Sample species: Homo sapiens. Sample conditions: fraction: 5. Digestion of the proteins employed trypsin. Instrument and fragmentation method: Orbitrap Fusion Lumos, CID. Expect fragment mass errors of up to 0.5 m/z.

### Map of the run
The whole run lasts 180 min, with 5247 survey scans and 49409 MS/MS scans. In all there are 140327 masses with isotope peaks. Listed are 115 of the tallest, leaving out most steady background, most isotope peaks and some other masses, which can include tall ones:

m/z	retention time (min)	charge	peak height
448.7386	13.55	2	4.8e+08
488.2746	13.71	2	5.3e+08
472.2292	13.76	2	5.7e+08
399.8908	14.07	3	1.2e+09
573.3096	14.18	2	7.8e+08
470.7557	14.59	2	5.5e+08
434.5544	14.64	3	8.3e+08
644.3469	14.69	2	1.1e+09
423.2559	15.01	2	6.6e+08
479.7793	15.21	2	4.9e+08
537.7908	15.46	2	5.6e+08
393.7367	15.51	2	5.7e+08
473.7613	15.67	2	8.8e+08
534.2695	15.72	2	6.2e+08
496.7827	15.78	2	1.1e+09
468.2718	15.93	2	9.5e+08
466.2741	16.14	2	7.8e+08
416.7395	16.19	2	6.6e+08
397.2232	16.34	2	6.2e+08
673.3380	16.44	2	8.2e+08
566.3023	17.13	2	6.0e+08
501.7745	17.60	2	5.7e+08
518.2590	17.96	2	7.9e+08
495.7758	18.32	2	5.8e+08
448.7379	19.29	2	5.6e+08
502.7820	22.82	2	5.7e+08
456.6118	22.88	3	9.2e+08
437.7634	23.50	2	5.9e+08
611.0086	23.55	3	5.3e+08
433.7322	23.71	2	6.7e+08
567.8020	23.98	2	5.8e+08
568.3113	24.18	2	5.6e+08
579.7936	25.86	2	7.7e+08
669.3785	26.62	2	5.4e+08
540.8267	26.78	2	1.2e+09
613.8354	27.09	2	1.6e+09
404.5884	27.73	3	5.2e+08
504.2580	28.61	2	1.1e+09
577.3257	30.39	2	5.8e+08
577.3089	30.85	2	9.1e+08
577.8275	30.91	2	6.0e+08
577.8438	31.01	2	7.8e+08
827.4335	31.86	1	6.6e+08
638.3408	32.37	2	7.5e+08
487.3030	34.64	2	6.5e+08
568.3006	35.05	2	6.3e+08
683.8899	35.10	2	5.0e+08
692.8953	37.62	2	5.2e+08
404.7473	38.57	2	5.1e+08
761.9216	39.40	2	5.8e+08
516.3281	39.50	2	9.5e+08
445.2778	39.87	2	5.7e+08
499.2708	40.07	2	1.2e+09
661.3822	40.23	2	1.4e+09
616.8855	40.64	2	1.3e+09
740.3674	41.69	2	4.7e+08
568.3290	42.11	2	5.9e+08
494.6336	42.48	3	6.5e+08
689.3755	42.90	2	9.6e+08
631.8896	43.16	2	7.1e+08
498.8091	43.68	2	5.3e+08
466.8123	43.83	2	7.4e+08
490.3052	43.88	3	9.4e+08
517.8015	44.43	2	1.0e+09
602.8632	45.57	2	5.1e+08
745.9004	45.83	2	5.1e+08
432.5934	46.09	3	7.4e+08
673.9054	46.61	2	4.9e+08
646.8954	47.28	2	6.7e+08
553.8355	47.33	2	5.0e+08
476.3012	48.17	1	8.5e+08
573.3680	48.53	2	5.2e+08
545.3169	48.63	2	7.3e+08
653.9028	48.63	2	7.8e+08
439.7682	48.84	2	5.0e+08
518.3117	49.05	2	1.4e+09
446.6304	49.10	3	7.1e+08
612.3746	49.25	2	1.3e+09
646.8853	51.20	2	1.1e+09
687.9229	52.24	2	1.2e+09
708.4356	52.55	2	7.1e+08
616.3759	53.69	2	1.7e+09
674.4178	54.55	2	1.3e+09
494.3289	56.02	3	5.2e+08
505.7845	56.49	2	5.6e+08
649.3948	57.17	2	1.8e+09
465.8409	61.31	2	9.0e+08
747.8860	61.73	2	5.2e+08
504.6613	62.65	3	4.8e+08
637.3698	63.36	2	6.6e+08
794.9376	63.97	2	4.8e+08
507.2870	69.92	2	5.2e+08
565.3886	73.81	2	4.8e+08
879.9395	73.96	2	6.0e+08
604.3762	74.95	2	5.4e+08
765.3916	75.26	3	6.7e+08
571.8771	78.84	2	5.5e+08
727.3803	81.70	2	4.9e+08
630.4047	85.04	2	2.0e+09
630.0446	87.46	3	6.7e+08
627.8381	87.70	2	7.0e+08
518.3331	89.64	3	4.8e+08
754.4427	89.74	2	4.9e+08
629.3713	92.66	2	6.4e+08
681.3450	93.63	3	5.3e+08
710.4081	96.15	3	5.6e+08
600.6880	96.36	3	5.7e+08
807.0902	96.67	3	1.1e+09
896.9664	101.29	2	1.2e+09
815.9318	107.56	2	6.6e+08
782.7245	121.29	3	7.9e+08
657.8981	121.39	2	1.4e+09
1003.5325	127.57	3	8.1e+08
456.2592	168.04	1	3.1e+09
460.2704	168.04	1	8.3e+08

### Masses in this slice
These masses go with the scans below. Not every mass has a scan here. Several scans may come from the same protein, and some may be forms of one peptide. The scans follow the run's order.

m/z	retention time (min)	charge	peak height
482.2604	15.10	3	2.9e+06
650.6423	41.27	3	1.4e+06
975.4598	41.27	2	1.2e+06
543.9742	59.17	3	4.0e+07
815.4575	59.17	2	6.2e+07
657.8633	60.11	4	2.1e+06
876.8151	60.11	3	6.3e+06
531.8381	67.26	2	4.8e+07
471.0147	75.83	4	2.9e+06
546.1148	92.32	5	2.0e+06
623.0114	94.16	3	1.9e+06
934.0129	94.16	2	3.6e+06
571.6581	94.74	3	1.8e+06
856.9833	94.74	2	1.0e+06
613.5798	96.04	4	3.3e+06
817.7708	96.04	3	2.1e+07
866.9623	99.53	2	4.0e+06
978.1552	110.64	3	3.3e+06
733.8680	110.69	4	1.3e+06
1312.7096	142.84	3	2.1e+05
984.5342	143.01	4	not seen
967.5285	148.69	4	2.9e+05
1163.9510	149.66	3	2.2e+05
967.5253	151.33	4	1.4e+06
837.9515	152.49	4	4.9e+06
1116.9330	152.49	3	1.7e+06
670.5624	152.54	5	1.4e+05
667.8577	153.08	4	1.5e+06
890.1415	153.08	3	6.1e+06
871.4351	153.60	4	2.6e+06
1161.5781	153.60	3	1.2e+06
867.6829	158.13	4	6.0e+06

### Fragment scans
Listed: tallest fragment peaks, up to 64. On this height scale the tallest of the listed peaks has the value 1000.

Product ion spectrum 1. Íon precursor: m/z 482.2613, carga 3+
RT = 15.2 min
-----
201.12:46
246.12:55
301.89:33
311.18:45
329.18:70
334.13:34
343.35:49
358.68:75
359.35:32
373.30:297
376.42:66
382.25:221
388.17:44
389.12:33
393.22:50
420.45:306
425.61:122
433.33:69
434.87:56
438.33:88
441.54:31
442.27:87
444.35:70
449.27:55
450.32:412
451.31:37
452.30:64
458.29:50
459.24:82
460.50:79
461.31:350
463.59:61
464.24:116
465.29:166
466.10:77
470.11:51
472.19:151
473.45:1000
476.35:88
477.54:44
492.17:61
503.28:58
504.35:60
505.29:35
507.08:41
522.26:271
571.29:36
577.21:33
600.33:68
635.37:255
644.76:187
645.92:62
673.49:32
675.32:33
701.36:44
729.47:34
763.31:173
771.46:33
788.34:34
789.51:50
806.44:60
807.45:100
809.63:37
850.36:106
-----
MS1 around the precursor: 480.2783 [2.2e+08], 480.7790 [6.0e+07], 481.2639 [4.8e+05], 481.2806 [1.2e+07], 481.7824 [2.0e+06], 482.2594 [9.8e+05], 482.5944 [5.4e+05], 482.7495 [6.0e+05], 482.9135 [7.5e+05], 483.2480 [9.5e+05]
Assignments: 246.12 y2 +AR; 472.19 y4 +PE; 476.35 prec-18^3
Rank 1: [TMT6plex]-TSPGGRTSPEAR
Confidence: 30%
Other contenders: [TMT6plex]-YLETADYAIR selected as M+1, probability 20%
More than one peptide fits the precursor and some of the fragments.
From: Protein bicaudal D homolog 2 (BICD2, Q8TD16), if the peptide is right

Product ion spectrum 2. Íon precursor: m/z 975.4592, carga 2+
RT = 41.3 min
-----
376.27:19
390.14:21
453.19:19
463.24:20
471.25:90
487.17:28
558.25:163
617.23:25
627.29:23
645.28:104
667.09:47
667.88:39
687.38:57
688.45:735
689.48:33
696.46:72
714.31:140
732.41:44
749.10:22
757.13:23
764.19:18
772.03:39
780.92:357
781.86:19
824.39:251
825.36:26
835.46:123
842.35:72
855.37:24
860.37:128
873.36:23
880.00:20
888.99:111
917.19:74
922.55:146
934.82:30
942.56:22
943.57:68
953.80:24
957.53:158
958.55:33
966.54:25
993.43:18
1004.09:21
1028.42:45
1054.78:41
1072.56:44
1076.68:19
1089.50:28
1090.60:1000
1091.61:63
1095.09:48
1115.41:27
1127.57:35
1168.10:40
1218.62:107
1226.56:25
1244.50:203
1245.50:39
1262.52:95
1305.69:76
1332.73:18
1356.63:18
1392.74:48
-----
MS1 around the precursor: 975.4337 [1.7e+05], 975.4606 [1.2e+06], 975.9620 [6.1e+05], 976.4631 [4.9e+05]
Assignments: 376.27 y1 +K[TMT6plex]; 463.24 y2 +S; 688.45 y4 +PQ; 835.46 y5 +M[Oxidation]; 922.55 y6 +S; 1090.60 y8 +PA; 1218.62 y9 +Q; 1305.69 y10 +S; 1392.74 y11 +S; 780.92 y13^2 +PA; 824.39 y14^2 +S; 888.99 y15^2 +E; 390.14 b3 +[Acetyl]-MES; 487.17 b4 +P; 558.25 b5 +A; 645.28 b6 +S; 860.37 b8 +SQ; 957.53 b9 +P; 1028.42 b10 +A; 1115.41 b11 +S; 1262.52 b12 +M[Oxidation]; 1072.56 y8-18; 627.29 b6-18; 714.31 b7-18; 842.35 b8-18; 1244.50 b12-18; 617.23 a6; 966.54 prec-18^2; 689.48 y4 iso1; 958.55 b9 iso1; 1091.61 y8 iso1
Rank 1: [Acetyl]-MESPASSQPASM[Oxidation]PQSK[TMT6plex]
Confidence: 99%
Other contenders: none
From: Dual specificity mitogen-activated protein kinase kinase 3 (MAP2K3, P46734)

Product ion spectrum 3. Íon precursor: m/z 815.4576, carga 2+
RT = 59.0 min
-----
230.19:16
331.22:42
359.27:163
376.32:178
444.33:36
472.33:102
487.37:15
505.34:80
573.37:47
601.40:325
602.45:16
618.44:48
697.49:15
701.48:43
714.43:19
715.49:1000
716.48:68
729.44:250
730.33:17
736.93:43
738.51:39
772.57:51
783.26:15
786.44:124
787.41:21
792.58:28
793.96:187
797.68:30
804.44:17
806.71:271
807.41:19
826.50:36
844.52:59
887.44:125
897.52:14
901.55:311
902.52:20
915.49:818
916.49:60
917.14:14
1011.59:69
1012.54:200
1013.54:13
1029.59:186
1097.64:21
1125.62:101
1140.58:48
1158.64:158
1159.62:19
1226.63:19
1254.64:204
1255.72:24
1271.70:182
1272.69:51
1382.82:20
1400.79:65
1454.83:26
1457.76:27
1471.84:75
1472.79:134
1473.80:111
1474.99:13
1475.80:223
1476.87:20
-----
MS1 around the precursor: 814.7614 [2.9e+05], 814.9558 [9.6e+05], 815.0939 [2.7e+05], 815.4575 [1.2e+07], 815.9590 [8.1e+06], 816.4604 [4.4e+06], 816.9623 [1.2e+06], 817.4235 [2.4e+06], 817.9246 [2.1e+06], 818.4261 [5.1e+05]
Assignments: 376.32 y1 +K[TMT6plex]; 505.34 y2 +E; 618.44 y3 +L; 715.49 y4 +P; 844.52 y5 +E; 901.55 y6 +G; 1029.59 y7 +Q; 1158.64 y8 +E; 1271.70 y9 +L; 359.27 b1 +[TMT6plex]-E; 472.33 b2 +L; 601.40 b3 +E; 729.44 b4 +Q; 786.44 b5 +G; 915.49 b6 +E; 1012.54 b7 +P; 1125.62 b8 +L; 1254.64 b9 +E; 487.37 y2-18; 697.49 y4-18; 826.50 y5-18; 1011.59 y7-18; 1140.58 y8-18; 897.52 b6-18; 331.22 a1; 444.33 a2; 573.37 a3; 701.48 a4; 887.44 a6; 1097.64 a8; 806.71 prec-18^2; 602.45 b3 iso1; 716.48 y4 iso1; 730.33 b4 iso1; 787.41 b5 iso1; 902.52 y6 iso1; 916.49 b6 iso1; 1013.54 b7 iso1; 1159.62 y8 iso1; 1255.72 b9 iso1; 1272.69 y9 iso1
Rank 1: [TMT6plex]-ELEQGEPLEK[TMT6plex]
Confidence: 99%
Other contenders: none
From: Fermitin family homolog 1 (FERMT1, Q9BQL6)

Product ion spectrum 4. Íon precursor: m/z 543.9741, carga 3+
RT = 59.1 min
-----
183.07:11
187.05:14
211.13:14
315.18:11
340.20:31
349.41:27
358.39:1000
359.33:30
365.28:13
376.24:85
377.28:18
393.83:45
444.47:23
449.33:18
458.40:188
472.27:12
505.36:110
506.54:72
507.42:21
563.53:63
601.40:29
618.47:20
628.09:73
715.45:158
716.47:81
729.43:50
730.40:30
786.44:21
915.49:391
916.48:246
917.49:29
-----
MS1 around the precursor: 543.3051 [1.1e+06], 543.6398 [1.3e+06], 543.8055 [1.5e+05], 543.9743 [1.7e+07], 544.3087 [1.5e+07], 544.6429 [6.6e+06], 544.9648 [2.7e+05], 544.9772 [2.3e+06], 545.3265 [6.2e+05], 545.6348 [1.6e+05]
Same neutral mass as scan 3, in a different charge state and at about the same time. Recurring here: scan 3's b3, b4, b5, b6, y1, y2, y3 and y4.
Assignments: 376.24 y1 +K[TMT6plex]; 505.36 y2 +E; 618.47 y3 +L; 715.45 y4 +P; 601.40 b3 +[TMT6plex]-ELE; 729.43 b4 +Q; 786.44 b5 +G; 393.83 b5^2; 915.49 b6 +E; 458.40 b6^2; 563.53 b8^2 +PL; 444.47 a2; 358.39 y4^2 or y1-18; 377.28 y1 iso1; 716.47 y4 iso1; 730.40 b4 iso1; 916.48 b6 iso1
Rank 1: [TMT6plex]-ELEQGEPLEK[TMT6plex]
Confidence: 99%
Other contenders: none
From: Fermitin family homolog 1 (FERMT1, Q9BQL6)

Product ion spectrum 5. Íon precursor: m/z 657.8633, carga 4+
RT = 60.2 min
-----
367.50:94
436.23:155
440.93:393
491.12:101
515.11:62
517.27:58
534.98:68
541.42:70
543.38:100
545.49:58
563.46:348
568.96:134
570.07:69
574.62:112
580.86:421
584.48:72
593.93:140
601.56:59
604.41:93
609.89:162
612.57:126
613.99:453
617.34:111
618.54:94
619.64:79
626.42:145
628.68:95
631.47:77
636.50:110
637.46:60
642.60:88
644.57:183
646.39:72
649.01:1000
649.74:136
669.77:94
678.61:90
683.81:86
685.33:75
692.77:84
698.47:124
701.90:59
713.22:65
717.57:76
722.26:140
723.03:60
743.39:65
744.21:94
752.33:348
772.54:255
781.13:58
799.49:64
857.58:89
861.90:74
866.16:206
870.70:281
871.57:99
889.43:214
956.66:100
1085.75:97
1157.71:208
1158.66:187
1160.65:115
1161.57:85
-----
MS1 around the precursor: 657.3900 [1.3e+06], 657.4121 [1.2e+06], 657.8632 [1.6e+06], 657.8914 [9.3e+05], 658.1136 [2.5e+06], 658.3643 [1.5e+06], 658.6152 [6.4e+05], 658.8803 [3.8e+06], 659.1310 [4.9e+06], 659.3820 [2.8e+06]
Assignments: 367.50 y2^2 +K[TMT6plex]K[TMT6plex]; 440.93 y3^2 +F; 563.46 y6^2 +GST; 613.99 y7^2 +T; 678.61 y8^2 +E; 722.26 y9^2 +S; 772.54 y10^2 +T; 870.70 y12^2 +PV; 580.86 y12^3; 609.89 y13^3 +S; 517.27 b3 +[TMT6plex]-SAE; 604.41 b4 +S; 889.43 b7 +PTS; 1085.75 b9 +PV; 543.38 b9^2; 593.93 b10^2 +T; 701.90 b12^2 +SE; 752.33 b13^2 +T; 781.13 b14^2 +G; 743.39 b13-18^2; 866.16 b16-18^2
Rank 1: [TMT6plex]-SAESPTSPVTSETGSTFK[TMT6plex]K[TMT6plex]
Confidence: 99%
Other contenders: none
From: A-kinase anchor protein 12 (AKAP12, Q02952)

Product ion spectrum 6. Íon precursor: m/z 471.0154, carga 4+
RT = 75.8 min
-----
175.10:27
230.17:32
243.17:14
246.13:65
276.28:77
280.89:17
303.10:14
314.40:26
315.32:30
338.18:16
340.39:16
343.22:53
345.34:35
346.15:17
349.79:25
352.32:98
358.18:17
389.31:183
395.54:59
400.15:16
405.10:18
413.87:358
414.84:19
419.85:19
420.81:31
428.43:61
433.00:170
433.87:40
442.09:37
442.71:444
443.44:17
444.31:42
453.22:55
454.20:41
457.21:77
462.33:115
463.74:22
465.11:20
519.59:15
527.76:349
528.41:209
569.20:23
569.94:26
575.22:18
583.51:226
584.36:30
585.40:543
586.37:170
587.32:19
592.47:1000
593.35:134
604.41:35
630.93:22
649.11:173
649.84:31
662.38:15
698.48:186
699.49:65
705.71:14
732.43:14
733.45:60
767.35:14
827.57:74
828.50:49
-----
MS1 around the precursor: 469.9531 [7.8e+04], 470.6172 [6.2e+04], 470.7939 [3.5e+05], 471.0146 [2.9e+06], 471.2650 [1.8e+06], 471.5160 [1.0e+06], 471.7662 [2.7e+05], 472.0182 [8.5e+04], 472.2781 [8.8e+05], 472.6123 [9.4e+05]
Assignments: 175.10 y1 +R; 413.87 y6^2; 527.76 y8^2 +LD; 352.32 y8^3; 592.47 y9^2 +E; 649.11 y10^2 +L; 433.00 y10^3; 343.22 b1 +[TMT6plex]-L; 585.40 b3 +EL; 698.48 b4 +L; 827.57 b5 +E; 583.51 y9-18^2; 315.32 a1; 444.31 a2; 586.37 b3 iso1; 699.49 b4 iso1; 828.50 b5 iso1
Rank 1: [TMT6plex]-LELLELDHEQTRR
Confidence: 99%
Other contenders: none
From: Protein bicaudal D homolog 2 (BICD2, Q8TD16)

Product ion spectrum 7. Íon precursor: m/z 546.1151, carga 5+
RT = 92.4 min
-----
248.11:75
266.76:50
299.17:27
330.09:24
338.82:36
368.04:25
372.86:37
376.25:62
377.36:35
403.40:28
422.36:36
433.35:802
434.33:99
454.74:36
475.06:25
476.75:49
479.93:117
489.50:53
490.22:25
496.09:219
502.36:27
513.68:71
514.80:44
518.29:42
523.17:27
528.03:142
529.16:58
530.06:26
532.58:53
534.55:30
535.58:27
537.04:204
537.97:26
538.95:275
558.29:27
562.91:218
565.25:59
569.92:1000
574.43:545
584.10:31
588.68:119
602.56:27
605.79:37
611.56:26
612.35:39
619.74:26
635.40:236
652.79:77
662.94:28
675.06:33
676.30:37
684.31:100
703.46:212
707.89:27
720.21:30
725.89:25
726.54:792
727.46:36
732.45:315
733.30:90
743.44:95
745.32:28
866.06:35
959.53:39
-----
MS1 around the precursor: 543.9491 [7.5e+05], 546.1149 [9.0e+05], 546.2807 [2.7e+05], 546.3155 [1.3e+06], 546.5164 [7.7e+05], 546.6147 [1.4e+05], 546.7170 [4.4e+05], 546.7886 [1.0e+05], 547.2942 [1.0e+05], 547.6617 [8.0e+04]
Assignments: 376.25 y1 +K[TMT6plex]; 433.35 y2 +G; 676.30 y5 +GSV; 743.44 b9^2; 496.09 b9^3; 635.40 b13^3; 703.46 b15^3 +FG; 732.45 b16^3 +S; 434.33 y2 iso1
Rank 1: [TMT6plex]-GEHSIVYLK[TMT6plex]PSYAFGSVGK[TMT6plex]
Confidence: 99%
Other contenders: none
From: Peptidyl-prolyl cis-trans isomerase FKBP4 (FKBP4, Q02790)

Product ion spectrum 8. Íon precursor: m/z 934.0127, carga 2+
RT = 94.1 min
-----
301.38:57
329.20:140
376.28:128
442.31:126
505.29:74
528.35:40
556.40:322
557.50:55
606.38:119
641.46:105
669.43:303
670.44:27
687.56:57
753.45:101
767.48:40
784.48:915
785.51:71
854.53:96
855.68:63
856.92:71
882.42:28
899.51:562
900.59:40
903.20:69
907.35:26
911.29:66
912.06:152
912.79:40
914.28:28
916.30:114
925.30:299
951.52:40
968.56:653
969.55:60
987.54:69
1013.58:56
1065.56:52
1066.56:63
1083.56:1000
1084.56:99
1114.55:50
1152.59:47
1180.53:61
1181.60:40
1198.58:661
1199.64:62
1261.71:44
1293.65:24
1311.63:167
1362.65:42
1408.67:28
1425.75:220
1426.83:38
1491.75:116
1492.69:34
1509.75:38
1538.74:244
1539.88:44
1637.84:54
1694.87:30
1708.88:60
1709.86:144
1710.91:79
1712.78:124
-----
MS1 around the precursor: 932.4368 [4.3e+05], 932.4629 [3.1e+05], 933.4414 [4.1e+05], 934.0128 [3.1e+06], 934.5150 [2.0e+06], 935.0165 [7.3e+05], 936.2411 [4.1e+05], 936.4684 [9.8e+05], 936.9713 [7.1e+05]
Assignments: 376.28 y1 +K[TMT6plex]; 505.29 y2 +E; 606.38 y3 +T; 753.45 y4 +F; 854.53 y5 +T; 968.56 y6 +N; 1083.56 y7 +D; 1198.58 y8 +N[Deamidated]; 1311.63 y9 +L; 1425.75 y10 +N; 1538.74 y11 +I; 329.20 b1 +[TMT6plex]-V; 442.31 b2 +I; 556.40 b3 +N; 669.43 b4 +L; 784.48 b5 +N[Deamidated]; 899.51 b6 +D; 1013.58 b7 +N; 1114.55 b8 +T; 1261.71 b9 +F; 1362.65 b10 +T; 1491.75 b11 +E; 951.52 y6-17; 1065.56 y7-18; 1066.56 y7-17; 1180.53 y8-18; 1293.65 y9-18; 1408.67 y10-17; 767.48 b5-17; 882.42 b6-17; 301.38 a1; 528.35 a3; 641.46 a4; 925.30 prec-18^2; 557.50 b3 iso1; 670.44 b4 iso1; 785.51 b5 iso1; 855.68 y5 iso1; 900.59 b6 iso1; 969.55 y6 iso1; 1084.56 y7 iso1; 1199.64 y8 iso1; 1426.83 y10 iso1; 1492.69 b11 iso1; 1539.88 y11 iso1
Rank 1: [TMT6plex]-VINLN[Deamidated]DNTFTEK[TMT6plex]
Confidence: 99%
Other contenders: none
From: Ran GTPase-activating protein 1 (RANGAP1, P46060)

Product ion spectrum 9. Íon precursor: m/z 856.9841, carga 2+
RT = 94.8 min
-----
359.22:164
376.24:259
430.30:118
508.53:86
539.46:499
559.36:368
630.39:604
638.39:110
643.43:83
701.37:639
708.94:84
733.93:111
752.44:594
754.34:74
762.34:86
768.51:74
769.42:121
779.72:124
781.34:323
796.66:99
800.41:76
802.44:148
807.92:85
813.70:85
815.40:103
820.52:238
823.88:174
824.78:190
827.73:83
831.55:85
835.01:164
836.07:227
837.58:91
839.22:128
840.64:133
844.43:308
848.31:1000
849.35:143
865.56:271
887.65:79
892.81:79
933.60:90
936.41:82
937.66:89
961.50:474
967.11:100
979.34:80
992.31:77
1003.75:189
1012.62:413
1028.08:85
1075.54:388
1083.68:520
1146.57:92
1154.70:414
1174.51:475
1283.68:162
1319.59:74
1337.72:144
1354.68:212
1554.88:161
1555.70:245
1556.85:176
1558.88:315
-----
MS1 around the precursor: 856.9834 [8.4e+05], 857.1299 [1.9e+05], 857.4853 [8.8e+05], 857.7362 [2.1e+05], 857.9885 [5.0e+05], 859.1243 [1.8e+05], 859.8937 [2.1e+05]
Assignments: 376.24 y1 +K[TMT6plex]; 539.46 y2 +Y; 638.39 y3 +V; 752.44 y4 +N; 865.56 y5 +L; 1012.62 y6 +F; 1083.68 y7 +A; 1154.70 y8 +A; 1283.68 y9 +E; 1354.68 y10 +A; 359.22 b1 +[TMT6plex]-E; 430.30 b2 +A; 559.36 b3 +E; 630.39 b4 +A; 701.37 b5 +A; 961.50 b7 +FL; 1075.54 b8 +N; 1174.51 b9 +V; 1337.72 b10 +Y; 1319.59 b10-18; 848.31 prec-18^2
Rank 1: [TMT6plex]-EAEAAFLNVYK[TMT6plex]
Confidence: 99%
Other contenders: none
From: Homeobox protein cut-like 1 (CUX1, P39880)

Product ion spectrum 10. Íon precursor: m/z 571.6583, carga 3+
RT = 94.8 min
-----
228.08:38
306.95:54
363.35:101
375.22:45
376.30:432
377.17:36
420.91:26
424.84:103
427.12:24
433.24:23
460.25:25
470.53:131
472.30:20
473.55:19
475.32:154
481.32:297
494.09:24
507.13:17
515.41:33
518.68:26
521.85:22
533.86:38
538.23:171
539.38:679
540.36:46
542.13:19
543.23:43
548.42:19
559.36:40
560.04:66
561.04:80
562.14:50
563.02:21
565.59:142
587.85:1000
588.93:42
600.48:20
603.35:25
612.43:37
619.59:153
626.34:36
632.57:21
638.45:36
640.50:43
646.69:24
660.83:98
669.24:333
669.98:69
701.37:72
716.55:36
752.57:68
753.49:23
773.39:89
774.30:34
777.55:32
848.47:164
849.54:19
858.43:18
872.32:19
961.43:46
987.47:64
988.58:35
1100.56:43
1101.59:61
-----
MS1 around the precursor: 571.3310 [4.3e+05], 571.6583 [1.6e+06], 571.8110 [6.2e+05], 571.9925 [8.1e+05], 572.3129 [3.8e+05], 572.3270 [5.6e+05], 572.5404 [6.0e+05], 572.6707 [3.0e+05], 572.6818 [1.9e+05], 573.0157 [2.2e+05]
The same neutral mass as scan 9, in a different charge state and at about the same time. Shared peaks include that scan's b3, b5, y1, y2, y3 and y4.
Assignments: 376.30 y1 +K[TMT6plex]; 539.38 y2 +Y; 638.45 y3 +V; 752.57 y4 +N; 433.24 y5^2 +L; 559.36 b3 +[TMT6plex]-EAE; 701.37 b5 +AA; 848.47 b6 +F; 424.84 b6^2; 481.32 b7^2 +L; 538.23 b8^2 +N; 587.85 b9^2 +V; 669.24 b10^2 +Y; 612.43 b4-18; 472.30 b7-18^2; 660.83 b10-18^2 or b10-17^2; 565.59 prec-18^3; 377.17 y1 iso1; 540.36 y2 iso1; 753.49 y4 iso1; 849.54 b6 iso1
Rank 1: [TMT6plex]-EAEAAFLNVYK[TMT6plex]
Confidence: 99%
Other contenders: none
From: Homeobox protein cut-like 1 (CUX1, P39880)

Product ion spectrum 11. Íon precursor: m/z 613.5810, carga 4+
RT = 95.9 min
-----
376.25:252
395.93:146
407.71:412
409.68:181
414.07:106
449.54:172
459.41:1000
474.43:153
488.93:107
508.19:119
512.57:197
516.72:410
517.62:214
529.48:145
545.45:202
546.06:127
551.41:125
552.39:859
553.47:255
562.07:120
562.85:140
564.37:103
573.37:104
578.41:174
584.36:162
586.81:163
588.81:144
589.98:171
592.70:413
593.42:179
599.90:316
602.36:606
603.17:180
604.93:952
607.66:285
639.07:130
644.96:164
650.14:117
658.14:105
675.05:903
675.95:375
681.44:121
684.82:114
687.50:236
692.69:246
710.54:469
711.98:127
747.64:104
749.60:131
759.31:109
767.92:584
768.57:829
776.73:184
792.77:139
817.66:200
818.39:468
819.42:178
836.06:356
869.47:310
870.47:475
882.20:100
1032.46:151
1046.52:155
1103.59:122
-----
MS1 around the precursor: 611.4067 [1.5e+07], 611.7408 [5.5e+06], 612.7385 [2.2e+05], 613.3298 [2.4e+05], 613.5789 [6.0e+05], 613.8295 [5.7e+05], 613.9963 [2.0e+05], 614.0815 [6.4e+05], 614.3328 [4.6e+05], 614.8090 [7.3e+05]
Assignments: 474.43 y3 +LWR; 407.71 y10^3; 675.05 y11^2 +Q; 710.54 y12^2 +A; 767.92 y13^2 +D; 817.66 y14^2 +V; 882.20 y15^2 +E; 529.48 b3 +[TMT6plex]-VVT; 818.39 b5 +C[Carbamidomethyl]E; 1032.46 b7 +VD; 1103.59 b8 +A; 819.42 b5 iso1
Rank 1: [TMT6plex]-VVTC[Carbamidomethyl]EVDAQPPELGRPLWR
Confidence: 99%
Other contenders: none
From: Catechol O-methyltransferase domain-containing protein 1 (COMTD1, Q86VU5)

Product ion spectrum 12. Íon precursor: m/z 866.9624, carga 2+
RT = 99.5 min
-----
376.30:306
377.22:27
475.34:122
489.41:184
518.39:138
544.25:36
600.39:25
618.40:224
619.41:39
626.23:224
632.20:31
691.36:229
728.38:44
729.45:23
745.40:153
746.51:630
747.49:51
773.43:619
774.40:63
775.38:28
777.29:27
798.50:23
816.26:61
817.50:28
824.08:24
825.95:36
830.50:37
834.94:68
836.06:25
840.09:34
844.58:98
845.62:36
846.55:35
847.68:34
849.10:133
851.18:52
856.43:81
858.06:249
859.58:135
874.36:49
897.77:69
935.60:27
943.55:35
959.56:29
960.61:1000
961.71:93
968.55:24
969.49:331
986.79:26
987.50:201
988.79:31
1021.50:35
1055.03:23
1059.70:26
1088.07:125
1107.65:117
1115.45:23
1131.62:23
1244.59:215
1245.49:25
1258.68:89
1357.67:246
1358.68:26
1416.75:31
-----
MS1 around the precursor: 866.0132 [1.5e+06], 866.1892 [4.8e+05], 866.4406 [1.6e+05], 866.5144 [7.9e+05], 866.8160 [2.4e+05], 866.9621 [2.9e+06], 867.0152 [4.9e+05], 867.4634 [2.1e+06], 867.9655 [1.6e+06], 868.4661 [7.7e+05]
Assignments: 489.41 y2 +LK[TMT6plex]; 618.40 y3 +E; 746.51 y4 +Q; 859.58 y5 +L; 960.61 y6 +T; 1107.65 y7 +F; 1258.68 y8 +C[Trioxidation]; 1416.75 y10 +SA; 475.34 b3 +[TMT6plex]-SSA; 626.23 b4 +C[Trioxidation]; 773.43 b5 +F; 874.36 b6 +T; 987.50 b7 +L; 1115.45 b8 +Q; 1244.59 b9 +E; 1357.67 b10 +L; 600.39 y3-18; 728.38 y4-18; 943.55 y6-17; 856.43 b6-18; 969.49 b7-18; 745.40 a5; 959.56 a7; 376.30 y1 or a2; 858.06 prec-18^2; 619.41 y3 iso1; 747.49 y4 iso1; 774.40 b5 iso1; 961.71 y6 iso1; 1245.49 b9 iso1; 1358.68 b10 iso1
Rank 1: [TMT6plex]-SSAC[Trioxidation]FTLQELK[TMT6plex]
Confidence: 90%
Other contenders: none
From: Ran GTPase-activating protein 1 (RANGAP1, P46060)

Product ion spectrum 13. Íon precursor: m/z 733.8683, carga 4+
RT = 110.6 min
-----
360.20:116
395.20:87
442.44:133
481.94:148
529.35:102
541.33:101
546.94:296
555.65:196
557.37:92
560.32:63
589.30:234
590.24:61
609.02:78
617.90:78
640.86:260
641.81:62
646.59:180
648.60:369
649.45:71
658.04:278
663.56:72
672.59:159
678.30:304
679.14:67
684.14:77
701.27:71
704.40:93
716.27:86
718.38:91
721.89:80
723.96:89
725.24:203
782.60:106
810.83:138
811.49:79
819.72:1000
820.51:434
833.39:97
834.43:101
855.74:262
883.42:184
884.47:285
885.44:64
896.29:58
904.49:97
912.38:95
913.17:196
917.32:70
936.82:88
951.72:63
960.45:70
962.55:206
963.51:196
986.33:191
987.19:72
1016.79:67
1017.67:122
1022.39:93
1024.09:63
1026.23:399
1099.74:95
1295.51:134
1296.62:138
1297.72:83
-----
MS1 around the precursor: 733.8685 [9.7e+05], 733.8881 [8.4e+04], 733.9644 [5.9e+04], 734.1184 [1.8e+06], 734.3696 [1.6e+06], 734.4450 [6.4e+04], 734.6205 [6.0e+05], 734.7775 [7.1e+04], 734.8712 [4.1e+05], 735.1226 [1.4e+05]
Assignments: 360.20 y3 +GQR; 589.30 y5 +ND; 883.42 y7 +FF; 442.44 y7^2; 1295.51 y11; 648.60 y11^2; 855.74 y13^2 +GK[TMT6plex]; 912.38 y14^2 +N; 986.33 y15^2 +F; 658.04 y15^3; 557.37 b3 +[TMT6plex]-TPE; 704.40 b4 +F; 833.39 b5 +E; 962.55 b6 +E; 819.72 b10^2; 718.38 y6-18; 1016.79 b14-18^2; 529.35 a3; 590.24 y5 iso1
Rank 1: [TMT6plex]-TPEFEEFNGK[TMT6plex]PDSLFFNDGQR
Confidence: 99%
Other contenders: none
From: Anoctamin-6 (ANO6, Q4KMQ2)

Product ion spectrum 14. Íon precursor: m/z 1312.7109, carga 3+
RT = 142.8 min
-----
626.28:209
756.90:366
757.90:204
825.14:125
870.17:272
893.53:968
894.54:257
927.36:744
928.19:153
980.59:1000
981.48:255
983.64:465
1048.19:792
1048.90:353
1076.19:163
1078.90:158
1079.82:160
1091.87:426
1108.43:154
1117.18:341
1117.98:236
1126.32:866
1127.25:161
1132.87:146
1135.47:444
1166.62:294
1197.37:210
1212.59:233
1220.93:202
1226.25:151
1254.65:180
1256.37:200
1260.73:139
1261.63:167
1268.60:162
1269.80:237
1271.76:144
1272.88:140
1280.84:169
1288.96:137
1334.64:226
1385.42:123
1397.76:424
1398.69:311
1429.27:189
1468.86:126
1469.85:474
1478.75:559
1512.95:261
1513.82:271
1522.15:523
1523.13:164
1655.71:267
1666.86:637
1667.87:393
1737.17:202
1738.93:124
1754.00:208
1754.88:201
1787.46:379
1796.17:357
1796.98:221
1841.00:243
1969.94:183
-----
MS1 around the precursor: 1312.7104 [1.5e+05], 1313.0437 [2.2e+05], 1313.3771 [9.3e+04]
Assignments: 626.28 y3 +YSK[TMT6plex]; 893.53 y6 +PGL; 980.59 y7 +S; 1166.62 y9 +SV; 1468.86 y13; 1666.86 y15 +PT; 1754.00 y16 +S; 1841.00 y17 +S; 1969.94 y18 +E; 1212.59 y22^2; 1334.64 y24^2 +ED; 1796.17 y30^2; 756.90 b9^2; 870.17 b11^2 +IL; 927.36 b12^2 +N; 983.64 b13^2 +L; 1048.19 b14^2 +E; 1091.87 b15^2 +S; 1135.47 b16^2 +S; 1385.42 b22^2; 1478.75 b24^2 +SV; 1522.15 b25^2 +S; 1655.71 b28^2 +PGL; 1737.17 b29^2 +Y; 825.14 y15-18^2; 1126.32 b16-18^2; 1260.73 b19-18^2 or y23-18^2; 1269.80 y23^2 or b19^2; 1397.76 y12 or b8; 1512.95 b25-18^2 or b9; 1738.93 b11 or y29^2; 894.54 y6 iso1; 981.48 y7 iso1; 1667.87 y15 iso1; 1754.88 y16 iso1
Rank 1: [TMT6plex]-NN[Deamidated]K[TMT6plex]EPIIEDILNLESSPTASGSSVSPGLYSK[TMT6plex] selected as M+1
Confidence: 60%
Other contenders: [TMT6plex]-N[Deamidated]NK[TMT6plex]EPIIEDILNLESSPTASGSSVSPGLYSK[TMT6plex] selected as M+1, probability 20%; [TMT6plex]-NNK[TMT6plex]EPIIEDILN[Deamidated]LESSPTASGSSVSPGLYSK[TMT6plex] selected as M+1, probability 5%
From: Fermitin family homolog 1 (FERMT1, Q9BQL6)

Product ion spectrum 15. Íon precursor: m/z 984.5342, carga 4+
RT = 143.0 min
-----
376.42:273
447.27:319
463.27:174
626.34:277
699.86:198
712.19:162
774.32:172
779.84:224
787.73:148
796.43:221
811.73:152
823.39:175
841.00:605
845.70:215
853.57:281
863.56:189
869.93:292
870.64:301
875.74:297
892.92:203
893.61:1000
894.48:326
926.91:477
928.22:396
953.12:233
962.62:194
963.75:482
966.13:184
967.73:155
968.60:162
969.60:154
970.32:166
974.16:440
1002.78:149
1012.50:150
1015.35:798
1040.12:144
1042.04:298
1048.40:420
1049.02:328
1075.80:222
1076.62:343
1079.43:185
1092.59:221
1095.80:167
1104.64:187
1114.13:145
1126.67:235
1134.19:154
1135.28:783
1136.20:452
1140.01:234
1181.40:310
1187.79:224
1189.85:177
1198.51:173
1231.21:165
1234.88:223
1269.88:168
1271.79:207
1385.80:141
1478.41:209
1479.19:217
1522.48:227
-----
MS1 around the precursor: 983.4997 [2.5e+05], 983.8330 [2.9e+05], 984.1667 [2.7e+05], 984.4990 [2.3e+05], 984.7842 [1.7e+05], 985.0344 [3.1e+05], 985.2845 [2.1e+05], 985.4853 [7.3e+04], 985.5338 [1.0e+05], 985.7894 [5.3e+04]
Assignments: 376.42 y1 +K[TMT6plex]; 463.27 y2 +S; 626.34 y3 +Y; 796.43 y5 +GL; 893.61 y6 +P; 447.27 y6^2; 1042.04 y19^2; 926.91 b12^2; 1048.40 b14^2 +LE; 1135.28 b16^2 +SS; 1478.41 b24^2; 962.62 y7-18; 699.86 b8^2 or y12^2; 1269.88 y23^2 or b19^2; 894.48 y6 iso1
Rank 1: [TMT6plex]-N[Deamidated]NK[TMT6plex]EPIIEDILNLESSPTASGSSVSPGLYSK[TMT6plex]
Confidence: 40%
Other contenders: [TMT6plex]-NN[Deamidated]K[TMT6plex]EPIIEDILNLESSPTASGSSVSPGLYSK[TMT6plex], probability 35%; [TMT6plex]-NNK[TMT6plex]EPIIEDILN[Deamidated]LESSPTASGSSVSPGLYSK[TMT6plex], probability 10%
The fragments leave the site open.
From: Fermitin family homolog 1 (FERMT1, Q9BQL6)

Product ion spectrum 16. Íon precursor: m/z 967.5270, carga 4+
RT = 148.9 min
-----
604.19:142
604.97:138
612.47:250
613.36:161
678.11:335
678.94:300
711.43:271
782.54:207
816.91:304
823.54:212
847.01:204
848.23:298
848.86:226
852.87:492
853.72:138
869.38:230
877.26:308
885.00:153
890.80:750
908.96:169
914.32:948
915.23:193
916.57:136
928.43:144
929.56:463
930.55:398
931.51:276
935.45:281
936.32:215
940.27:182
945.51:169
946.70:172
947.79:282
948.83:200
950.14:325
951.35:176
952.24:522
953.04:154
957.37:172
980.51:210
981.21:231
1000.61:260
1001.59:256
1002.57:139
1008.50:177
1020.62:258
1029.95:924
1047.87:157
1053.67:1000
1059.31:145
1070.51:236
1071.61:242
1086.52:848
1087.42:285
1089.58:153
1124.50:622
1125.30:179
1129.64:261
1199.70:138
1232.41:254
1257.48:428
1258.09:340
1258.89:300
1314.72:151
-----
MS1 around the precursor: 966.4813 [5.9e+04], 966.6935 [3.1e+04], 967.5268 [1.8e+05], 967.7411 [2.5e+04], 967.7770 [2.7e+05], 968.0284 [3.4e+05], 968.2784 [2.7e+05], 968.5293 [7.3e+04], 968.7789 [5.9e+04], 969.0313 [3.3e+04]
Assignments: 612.47 y5; 711.43 y6 +V; 782.54 y7 +A; 929.56 y8 +F; 1000.61 y9 +A; 1199.70 y11 +AQ; 1257.48 y24^2; 1070.51 b8; 678.11 b10^2 +HM[Oxidation]; 848.23 b13^2 +PQN[Deamidated]
Rank 1: [TMT6plex]-VIGTLEEVHM[Oxidation]PQN[Deamidated]GINHPGITALAQAFAVNPLLR
Confidence: 40%
Other contenders: [TMT6plex]-VIGTLEEVHM[Oxidation]PQNGIN[Deamidated]HPGITALAQAFAVNPLLR, probability 20%; [TMT6plex]-VIGTLEEVHM[Oxidation]PQNGINHPGITALAQAFAVNPLLR selected as M+1, probability 10%; [TMT6plex]-VIGTLEEVHM[Oxidation]PQNGINHPGITALAQ[Deamidated]AFAVNPLLR, probability 10%
From: Ran GTPase-activating protein 1 (RANGAP1, P46060)

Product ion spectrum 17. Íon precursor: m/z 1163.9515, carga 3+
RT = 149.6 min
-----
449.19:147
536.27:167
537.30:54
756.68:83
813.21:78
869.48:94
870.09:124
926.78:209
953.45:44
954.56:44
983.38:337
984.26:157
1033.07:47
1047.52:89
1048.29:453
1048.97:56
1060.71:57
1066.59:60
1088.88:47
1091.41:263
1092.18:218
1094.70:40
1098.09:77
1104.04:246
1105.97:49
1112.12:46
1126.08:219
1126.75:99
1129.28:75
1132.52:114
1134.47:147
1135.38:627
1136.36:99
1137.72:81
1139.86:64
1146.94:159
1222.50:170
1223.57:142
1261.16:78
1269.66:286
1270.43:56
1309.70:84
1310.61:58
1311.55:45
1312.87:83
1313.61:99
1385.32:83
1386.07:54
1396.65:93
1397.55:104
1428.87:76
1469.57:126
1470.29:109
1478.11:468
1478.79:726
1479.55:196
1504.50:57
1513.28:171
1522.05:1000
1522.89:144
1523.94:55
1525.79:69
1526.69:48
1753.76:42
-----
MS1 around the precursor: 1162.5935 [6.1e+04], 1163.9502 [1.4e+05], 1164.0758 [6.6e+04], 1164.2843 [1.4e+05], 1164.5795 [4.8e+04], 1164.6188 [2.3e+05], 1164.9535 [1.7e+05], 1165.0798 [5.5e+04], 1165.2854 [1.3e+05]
Assignments: 449.19 y4; 536.27 y5 +S; 953.45 y10; 1222.50 y13 +PTA; 1309.70 y14 +S; 1525.79 y16 +ES; 756.68 b9^2; 813.21 b10^2 +I; 869.48 b11^2 +L; 926.78 b12^2 +N; 983.38 b13^2 +L; 1047.52 b14^2 +E; 1091.41 b15^2 +S; 1134.47 b16^2 +S; 1269.66 b19^2 +PTA; 1312.87 b20^2 +S; 1478.11 b24^2; 1137.72 b6-17; 1126.08 b16-17^2 or b16-18^2; 1396.65 y15 or b8; 537.30 y5 iso1; 1223.57 y13 iso1; 1310.61 y14 iso1; 1526.69 y16 iso1
Rank 1: [TMT6plex]-NNK[TMT6plex]EPIIEDILNLESSPTASGSSVSPGLY
Confidence: 90%
Other contenders: none
From: Fermitin family homolog 1 (FERMT1, Q9BQL6)

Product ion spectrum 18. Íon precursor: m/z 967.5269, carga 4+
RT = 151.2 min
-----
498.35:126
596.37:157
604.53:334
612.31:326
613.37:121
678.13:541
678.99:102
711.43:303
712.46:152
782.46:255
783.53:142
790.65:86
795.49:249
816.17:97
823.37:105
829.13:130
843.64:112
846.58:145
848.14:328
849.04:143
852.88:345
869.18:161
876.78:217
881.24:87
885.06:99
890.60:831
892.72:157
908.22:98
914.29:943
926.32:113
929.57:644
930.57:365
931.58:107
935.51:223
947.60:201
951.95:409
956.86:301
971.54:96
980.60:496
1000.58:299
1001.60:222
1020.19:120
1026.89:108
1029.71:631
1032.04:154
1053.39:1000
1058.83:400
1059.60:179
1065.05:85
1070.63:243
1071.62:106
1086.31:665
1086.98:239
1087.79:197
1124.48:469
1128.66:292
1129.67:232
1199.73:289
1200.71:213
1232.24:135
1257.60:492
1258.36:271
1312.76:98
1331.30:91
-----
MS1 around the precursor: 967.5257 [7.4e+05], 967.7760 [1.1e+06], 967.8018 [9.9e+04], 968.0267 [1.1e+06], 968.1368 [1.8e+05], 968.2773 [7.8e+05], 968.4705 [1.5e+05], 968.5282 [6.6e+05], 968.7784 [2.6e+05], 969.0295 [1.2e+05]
Assignments: 498.35 y4; 612.31 y5 +N; 711.43 y6 +V; 782.46 y7 +A; 929.57 y8 +F; 1000.58 y9 +A; 1128.66 y10 +Q; 1199.73 y11 +A; 1312.76 y12 +L; 1086.98 y21^2; 1257.60 y24^2 +PQN[Deamidated]; 971.54 b7; 1070.63 b8 +V; 604.53 b9^2 +H; 678.13 b10^2 +M[Oxidation]; 848.14 b13^2 +PQN[Deamidated]; 956.86 b25^3; 876.78 y17^2 or b14^2; 1058.83 y20^2 or b17^2; 613.37 y5 iso1; 712.46 y6 iso1; 783.53 y7 iso1; 930.57 y8 iso1; 1001.60 y9 iso1; 1071.62 b8 iso1; 1129.67 y10 iso1; 1200.71 y11 iso1
Rank 1: [TMT6plex]-VIGTLEEVHM[Oxidation]PQN[Deamidated]GINHPGITALAQAFAVNPLLR
Confidence: 70%
Other contenders: [TMT6plex]-VIGTLEEVHM[Oxidation]PQNGINHPGITALAQAFAVNPLLR selected as M+1, probability 10%
The extra dalton could be deamidation or an isotope peak.
From: Ran GTPase-activating protein 1 (RANGAP1, P46060), if the peptide is right

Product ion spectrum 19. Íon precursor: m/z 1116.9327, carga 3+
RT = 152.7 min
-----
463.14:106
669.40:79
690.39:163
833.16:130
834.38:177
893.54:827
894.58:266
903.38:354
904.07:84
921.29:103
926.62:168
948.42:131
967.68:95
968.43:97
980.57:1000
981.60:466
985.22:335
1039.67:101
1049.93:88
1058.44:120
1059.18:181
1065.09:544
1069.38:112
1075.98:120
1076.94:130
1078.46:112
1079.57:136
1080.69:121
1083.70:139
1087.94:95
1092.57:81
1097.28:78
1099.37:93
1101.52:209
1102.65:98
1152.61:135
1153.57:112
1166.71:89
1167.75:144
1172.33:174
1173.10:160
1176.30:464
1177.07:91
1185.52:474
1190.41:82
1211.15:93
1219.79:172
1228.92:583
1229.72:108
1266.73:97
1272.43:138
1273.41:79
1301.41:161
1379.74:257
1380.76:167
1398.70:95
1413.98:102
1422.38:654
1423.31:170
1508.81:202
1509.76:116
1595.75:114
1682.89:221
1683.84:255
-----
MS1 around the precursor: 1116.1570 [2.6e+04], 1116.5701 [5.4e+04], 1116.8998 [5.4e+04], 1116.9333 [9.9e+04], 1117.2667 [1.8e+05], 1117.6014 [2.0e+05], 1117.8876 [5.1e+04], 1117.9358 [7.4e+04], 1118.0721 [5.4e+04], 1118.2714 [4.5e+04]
Assignments: 893.54 y6; 980.57 y7 +S; 1079.57 y8 +V; 1166.71 y9 +S; 834.38 y15^2; 921.29 y17^2 +SS; 985.22 y18^2 +E; 1099.37 y20^2 +NL; 926.62 b6; 1152.61 b8 +IL; 1266.73 b9 +N; 1379.74 b10 +L; 1508.81 b11 +E; 1595.75 b12 +S; 1682.89 b13 +S; 1185.52 b21^2; 1228.92 b22^2 +S; 967.68 b16-18^2; 1176.30 b21-18^2; 1219.79 b22-18^2; 1039.67 b7 or b18-18^2; 894.58 y6 iso1; 981.60 y7 iso1; 1153.57 b8 iso1; 1509.76 b11 iso1; 1683.84 b13 iso1
Rank 1: [TMT6plex]-EPIIEDILNLESSPTASGSSVSPGLYSK[TMT6plex]
Confidence: 90%
Other contenders: none
From: Fermitin family homolog 1 (FERMT1, Q9BQL6)

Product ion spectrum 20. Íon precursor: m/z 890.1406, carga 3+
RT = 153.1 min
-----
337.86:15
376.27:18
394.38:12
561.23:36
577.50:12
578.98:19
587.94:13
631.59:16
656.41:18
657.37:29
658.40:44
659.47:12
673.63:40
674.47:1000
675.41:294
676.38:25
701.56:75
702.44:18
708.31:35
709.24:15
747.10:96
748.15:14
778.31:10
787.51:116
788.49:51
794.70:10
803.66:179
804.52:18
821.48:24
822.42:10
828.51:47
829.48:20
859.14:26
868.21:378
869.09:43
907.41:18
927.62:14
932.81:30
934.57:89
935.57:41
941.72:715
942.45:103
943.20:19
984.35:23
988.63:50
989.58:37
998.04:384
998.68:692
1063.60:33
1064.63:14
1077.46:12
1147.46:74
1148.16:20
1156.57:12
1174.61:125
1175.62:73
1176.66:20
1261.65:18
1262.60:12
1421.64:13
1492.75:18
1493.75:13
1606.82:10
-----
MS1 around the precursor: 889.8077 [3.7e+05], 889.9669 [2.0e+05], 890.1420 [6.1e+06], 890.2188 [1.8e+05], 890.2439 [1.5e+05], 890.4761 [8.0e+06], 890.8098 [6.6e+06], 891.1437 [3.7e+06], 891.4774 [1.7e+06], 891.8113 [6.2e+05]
Assignments: 674.47 y4; 787.51 y5 +I; 934.57 y6 +F; 1063.60 y7 +E; 658.40 b4; 828.51 b6 +GL; 988.63 b7 +C[Carbamidomethyl]; 1174.61 b9 +SV; 1261.65 b10 +S; 1492.75 b12 +C[Carbamidomethyl]A; 747.10 b12^2; 803.66 b13^2 +L; 868.21 b14^2 +E; 941.72 b15^2 +F; 998.04 b16^2 +I; 657.37 y4-17; 859.14 b14-18^2; 659.47 b4 iso1; 675.41 y4 iso1; 829.48 b6 iso1; 935.57 y6 iso1; 989.58 b7 iso1; 1064.63 y7 iso1; 1175.62 b9 iso1; 1262.60 b10 iso1; 1493.75 b12 iso1
Rank 1: [TMT6plex]-LDSLGLC[Carbamidomethyl]SVSC[Carbamidomethyl]ALEFIPNSK[TMT6plex]
Confidence: 99%
Other contenders: none
From: Translational activator of cytochrome c oxidase 1 (TACO1, Q9BSH4)

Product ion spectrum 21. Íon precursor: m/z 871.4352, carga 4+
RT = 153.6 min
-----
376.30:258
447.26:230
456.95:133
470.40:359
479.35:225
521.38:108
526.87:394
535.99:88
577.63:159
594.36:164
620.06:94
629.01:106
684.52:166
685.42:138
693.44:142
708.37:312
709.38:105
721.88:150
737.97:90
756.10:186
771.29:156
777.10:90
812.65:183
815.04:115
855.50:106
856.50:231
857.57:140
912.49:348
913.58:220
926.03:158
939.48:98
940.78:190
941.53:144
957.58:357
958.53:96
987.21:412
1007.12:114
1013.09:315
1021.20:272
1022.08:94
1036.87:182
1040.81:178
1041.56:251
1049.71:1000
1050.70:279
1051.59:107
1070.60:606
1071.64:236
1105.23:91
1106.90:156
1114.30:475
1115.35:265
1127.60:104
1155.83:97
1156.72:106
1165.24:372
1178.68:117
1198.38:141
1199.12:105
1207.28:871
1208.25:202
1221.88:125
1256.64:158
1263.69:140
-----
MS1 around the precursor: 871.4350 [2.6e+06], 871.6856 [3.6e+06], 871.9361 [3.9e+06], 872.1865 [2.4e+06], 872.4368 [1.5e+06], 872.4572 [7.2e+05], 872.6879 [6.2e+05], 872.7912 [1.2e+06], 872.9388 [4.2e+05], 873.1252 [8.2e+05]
Assignments: 376.30 y1 +K[TMT6plex]; 447.26 y2 +A; 594.36 y3 +M[Oxidation]; 708.37 y4 +N; 855.50 y5 +F; 912.49 y6 +G; 456.95 y6^2; 1041.56 y7 +E; 521.38 y7^2; 756.10 y11^2; 812.65 y12^2 +L; 1021.20 y15^2 +C[Carbamidomethyl]EQ; 1049.71 y16^2 +G; 1114.30 y17^2 +E; 1178.68 y18^2 +E; 1207.28 y19^2 +G; 1263.69 y20^2 +L; 856.50 b6; 957.58 b7 +T; 1070.60 b8 +L; 1127.60 b9 +G; 1256.64 b10 +E; 987.21 b16^2; 1165.24 b19^2 +QEV; 1221.88 b20^2 +L; 939.48 b7-18; 709.38 y4 iso1; 857.57 b6 iso1; 913.58 y6 iso1; 958.53 b7 iso1; 1071.64 b8 iso1
Rank 1: [TMT6plex]-LDLNGNTLGEEGC[Carbamidomethyl]EQLQEVLEGFNM[Oxidation]AK[TMT6plex]
Confidence: 99%
Other contenders: none
From: Ran GTPase-activating protein 1 (RANGAP1, P46060)

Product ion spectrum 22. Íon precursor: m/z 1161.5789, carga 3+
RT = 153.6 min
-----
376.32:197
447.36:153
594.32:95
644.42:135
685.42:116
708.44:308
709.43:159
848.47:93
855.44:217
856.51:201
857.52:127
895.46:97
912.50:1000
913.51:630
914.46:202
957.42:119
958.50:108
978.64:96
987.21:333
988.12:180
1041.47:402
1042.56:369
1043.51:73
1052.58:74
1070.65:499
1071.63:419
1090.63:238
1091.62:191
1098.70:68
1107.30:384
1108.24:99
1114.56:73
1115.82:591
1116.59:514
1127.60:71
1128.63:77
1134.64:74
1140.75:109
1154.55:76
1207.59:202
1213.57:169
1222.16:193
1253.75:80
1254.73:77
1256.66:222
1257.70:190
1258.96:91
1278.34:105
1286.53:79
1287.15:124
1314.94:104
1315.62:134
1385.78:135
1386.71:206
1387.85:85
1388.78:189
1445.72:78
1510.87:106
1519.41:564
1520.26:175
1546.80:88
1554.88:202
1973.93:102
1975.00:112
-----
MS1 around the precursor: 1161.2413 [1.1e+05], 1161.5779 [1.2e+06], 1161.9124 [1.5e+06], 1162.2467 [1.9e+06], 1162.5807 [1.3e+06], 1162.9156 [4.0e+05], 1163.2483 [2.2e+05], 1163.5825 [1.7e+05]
Same neutral mass as scan 21, in a different charge state and at about the same time. Shared peaks include scan 21's b16^2, y1, y2, y3, y4, y5, y6 and y7.
Assignments: 376.32 y1 +K[TMT6plex]; 447.36 y2 +A; 594.32 y3 +M[Oxidation]; 708.44 y4 +N; 855.44 y5 +F; 912.50 y6 +G; 1041.47 y7 +E; 1154.55 y8 +L; 1253.75 y9 +V; 1510.87 y11 +QE; 685.42 b4; 957.42 b7 +GNT; 1070.65 b8 +L; 1127.60 b9 +G; 1256.66 b10 +E; 1385.78 b11 +E; 987.21 b16^2; 1115.82 b18^2 +QE; 1286.53 b21^2 +VLE; 1314.94 b22^2 +G; 895.46 y6-17; 1052.58 b8-18; 709.43 y4 iso1; 913.51 y6 iso1; 1071.63 b8 iso1; 1257.70 b10 iso1
Rank 1: [TMT6plex]-LDLNGNTLGEEGC[Carbamidomethyl]EQLQEVLEGFNM[Oxidation]AK[TMT6plex]
Confidence: 99%
Other contenders: none
From: Ran GTPase-activating protein 1 (RANGAP1, P46060)

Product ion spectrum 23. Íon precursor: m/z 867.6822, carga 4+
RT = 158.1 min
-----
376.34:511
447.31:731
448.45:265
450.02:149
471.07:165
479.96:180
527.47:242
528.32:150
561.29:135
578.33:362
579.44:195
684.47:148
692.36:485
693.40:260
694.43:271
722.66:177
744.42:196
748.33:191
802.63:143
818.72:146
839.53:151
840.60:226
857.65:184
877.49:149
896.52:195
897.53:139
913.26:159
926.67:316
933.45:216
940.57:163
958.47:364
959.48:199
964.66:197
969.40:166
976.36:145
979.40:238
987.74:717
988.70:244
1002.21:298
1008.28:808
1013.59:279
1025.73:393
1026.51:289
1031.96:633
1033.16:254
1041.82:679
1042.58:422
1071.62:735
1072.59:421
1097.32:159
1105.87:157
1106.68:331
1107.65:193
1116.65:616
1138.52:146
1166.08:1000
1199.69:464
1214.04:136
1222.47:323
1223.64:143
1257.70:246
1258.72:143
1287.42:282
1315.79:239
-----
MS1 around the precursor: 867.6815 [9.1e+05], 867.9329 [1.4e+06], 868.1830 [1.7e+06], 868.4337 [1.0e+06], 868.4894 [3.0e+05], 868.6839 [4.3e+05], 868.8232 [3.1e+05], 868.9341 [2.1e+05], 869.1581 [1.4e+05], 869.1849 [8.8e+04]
Compared with scan 21, this peptide measures about 15.01 Da lighter. The peaks in common include that scan's y1 and y2. Shifted by that mass, divided by the ion's charge: that scan's y16^2 to 1041.82.
Assignments: 376.34 y1 +K[TMT6plex]; 447.31 y2 +A; 578.33 y3 +M; 692.36 y4 +N; 839.53 y5 +F; 896.52 y6 +G; 1025.73 y7 +E; 1138.52 y8 +L; 933.45 y14^2; 1041.82 y16^2 +GC[Carbamidomethyl]; 958.47 b7; 1071.62 b8 +L; 1257.70 b10 +GE; 802.63 b13^2 +EGC[Carbamidomethyl]; 987.74 b16^2 +EQL; 1222.47 b20^2; 561.29 y3-17; 940.57 b7-18; 448.45 y2 iso1; 693.40 y4 iso1; 897.53 y6 iso1; 959.48 b7 iso1; 1072.59 b8 iso1; 1258.72 b10 iso1
Rank 1: [TMT6plex]-LDLN[Deamidated]GNTLGEEGC[Carbamidomethyl]EQLQEVLEGFNMAK[TMT6plex]
Confidence: 80%
Other contenders: [TMT6plex]-LDLNGN[Deamidated]TLGEEGC[Carbamidomethyl]EQLQEVLEGFNMAK[TMT6plex], probability 15%
The fragments leave the site open.
From: Ran GTPase-activating protein 1 (RANGAP1, P46060)

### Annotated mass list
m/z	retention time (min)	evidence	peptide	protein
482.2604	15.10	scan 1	[TMT6plex]-TSPGGRTSPEAR (only a guess)	BICD2, if the peptide is right
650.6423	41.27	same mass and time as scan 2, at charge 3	[Acetyl]-MESPASSQPASM[Oxidation]PQSK[TMT6plex]	MAP2K3
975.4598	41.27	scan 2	[Acetyl]-MESPASSQPASM[Oxidation]PQSK[TMT6plex]	MAP2K3
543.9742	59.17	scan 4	[TMT6plex]-ELEQGEPLEK[TMT6plex]	FERMT1
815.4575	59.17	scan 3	[TMT6plex]-ELEQGEPLEK[TMT6plex]	FERMT1
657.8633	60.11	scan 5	[TMT6plex]-SAESPTSPVTSETGSTFK[TMT6plex]K[TMT6plex]	AKAP12
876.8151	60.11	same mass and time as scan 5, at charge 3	[TMT6plex]-SAESPTSPVTSETGSTFK[TMT6plex]K[TMT6plex]	AKAP12
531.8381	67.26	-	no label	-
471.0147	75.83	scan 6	[TMT6plex]-LELLELDHEQTRR	BICD2
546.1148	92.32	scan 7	[TMT6plex]-GEHSIVYLK[TMT6plex]PSYAFGSVGK[TMT6plex]	FKBP4
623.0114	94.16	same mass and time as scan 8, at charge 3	[TMT6plex]-VINLN[Deamidated]DNTFTEK[TMT6plex]	RANGAP1
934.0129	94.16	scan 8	[TMT6plex]-VINLN[Deamidated]DNTFTEK[TMT6plex]	RANGAP1
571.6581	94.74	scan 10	[TMT6plex]-EAEAAFLNVYK[TMT6plex]	CUX1
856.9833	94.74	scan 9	[TMT6plex]-EAEAAFLNVYK[TMT6plex]	CUX1
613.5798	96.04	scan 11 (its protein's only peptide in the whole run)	[TMT6plex]-VVTC[Carbamidomethyl]EVDAQPPELGRPLWR	COMTD1 (rests on one peptide)
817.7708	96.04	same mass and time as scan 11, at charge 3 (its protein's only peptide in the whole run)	[TMT6plex]-VVTC[Carbamidomethyl]EVDAQPPELGRPLWR	COMTD1 (rests on one peptide)
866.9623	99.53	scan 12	[TMT6plex]-SSAC[Trioxidation]FTLQELK[TMT6plex]	RANGAP1
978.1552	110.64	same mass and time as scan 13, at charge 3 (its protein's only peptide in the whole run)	[TMT6plex]-TPEFEEFNGK[TMT6plex]PDSLFFNDGQR	ANO6 (rests on one peptide)
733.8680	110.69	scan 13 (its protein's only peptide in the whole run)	[TMT6plex]-TPEFEEFNGK[TMT6plex]PDSLFFNDGQR	ANO6 (rests on one peptide)
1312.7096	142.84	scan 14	[TMT6plex]-NN[Deamidated]K[TMT6plex]EPIIEDILNLESSPTASGSSVSPGLYSK[TMT6plex] selected as M+1 (uncertain)	FERMT1
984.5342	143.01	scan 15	[TMT6plex]-N[Deamidated]NK[TMT6plex]EPIIEDILNLESSPTASGSSVSPGLYSK[TMT6plex] (site uncertain)	FERMT1
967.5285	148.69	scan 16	[TMT6plex]-VIGTLEEVHM[Oxidation]PQN[Deamidated]GINHPGITALAQAFAVNPLLR (modification uncertain)	RANGAP1
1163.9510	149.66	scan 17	[TMT6plex]-NNK[TMT6plex]EPIIEDILNLESSPTASGSSVSPGLY	FERMT1
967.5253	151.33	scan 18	[TMT6plex]-VIGTLEEVHM[Oxidation]PQN[Deamidated]GINHPGITALAQAFAVNPLLR (uncertain)	RANGAP1, if the peptide is right
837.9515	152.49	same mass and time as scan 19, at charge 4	[TMT6plex]-EPIIEDILNLESSPTASGSSVSPGLYSK[TMT6plex]	FERMT1
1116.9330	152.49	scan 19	[TMT6plex]-EPIIEDILNLESSPTASGSSVSPGLYSK[TMT6plex]	FERMT1
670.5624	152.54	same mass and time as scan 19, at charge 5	[TMT6plex]-EPIIEDILNLESSPTASGSSVSPGLYSK[TMT6plex]	FERMT1
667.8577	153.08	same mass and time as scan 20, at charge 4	[TMT6plex]-LDSLGLC[Carbamidomethyl]SVSC[Carbamidomethyl]ALEFIPNSK[TMT6plex]	TACO1
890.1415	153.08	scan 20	[TMT6plex]-LDSLGLC[Carbamidomethyl]SVSC[Carbamidomethyl]ALEFIPNSK[TMT6plex]	TACO1
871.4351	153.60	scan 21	[TMT6plex]-LDLNGNTLGEEGC[Carbamidomethyl]EQLQEVLEGFNM[Oxidation]AK[TMT6plex]	RANGAP1
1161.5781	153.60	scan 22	[TMT6plex]-LDLNGNTLGEEGC[Carbamidomethyl]EQLQEVLEGFNM[Oxidation]AK[TMT6plex]	RANGAP1
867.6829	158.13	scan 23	[TMT6plex]-LDLN[Deamidated]GNTLGEEGC[Carbamidomethyl]EQLQEVLEGFNMAK[TMT6plex] (site uncertain)	RANGAP1

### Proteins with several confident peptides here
- Scans 3, 4, 14, 15, 17 and 19: 4 peptides of Fermitin family homolog 1 (FERMT1, Q9BQL6). These scans cover residues 155-185 and 408-417 of its 677 residues.
- Scans 8, 12, 16, 21, 22 and 23: 4 peptides of Ran GTPase-activating protein 1 (RANGAP1, P46060). These scans cover residues 138-148, 206-251 and 326-352 of its 587 residues. Scan 18 may belong here too.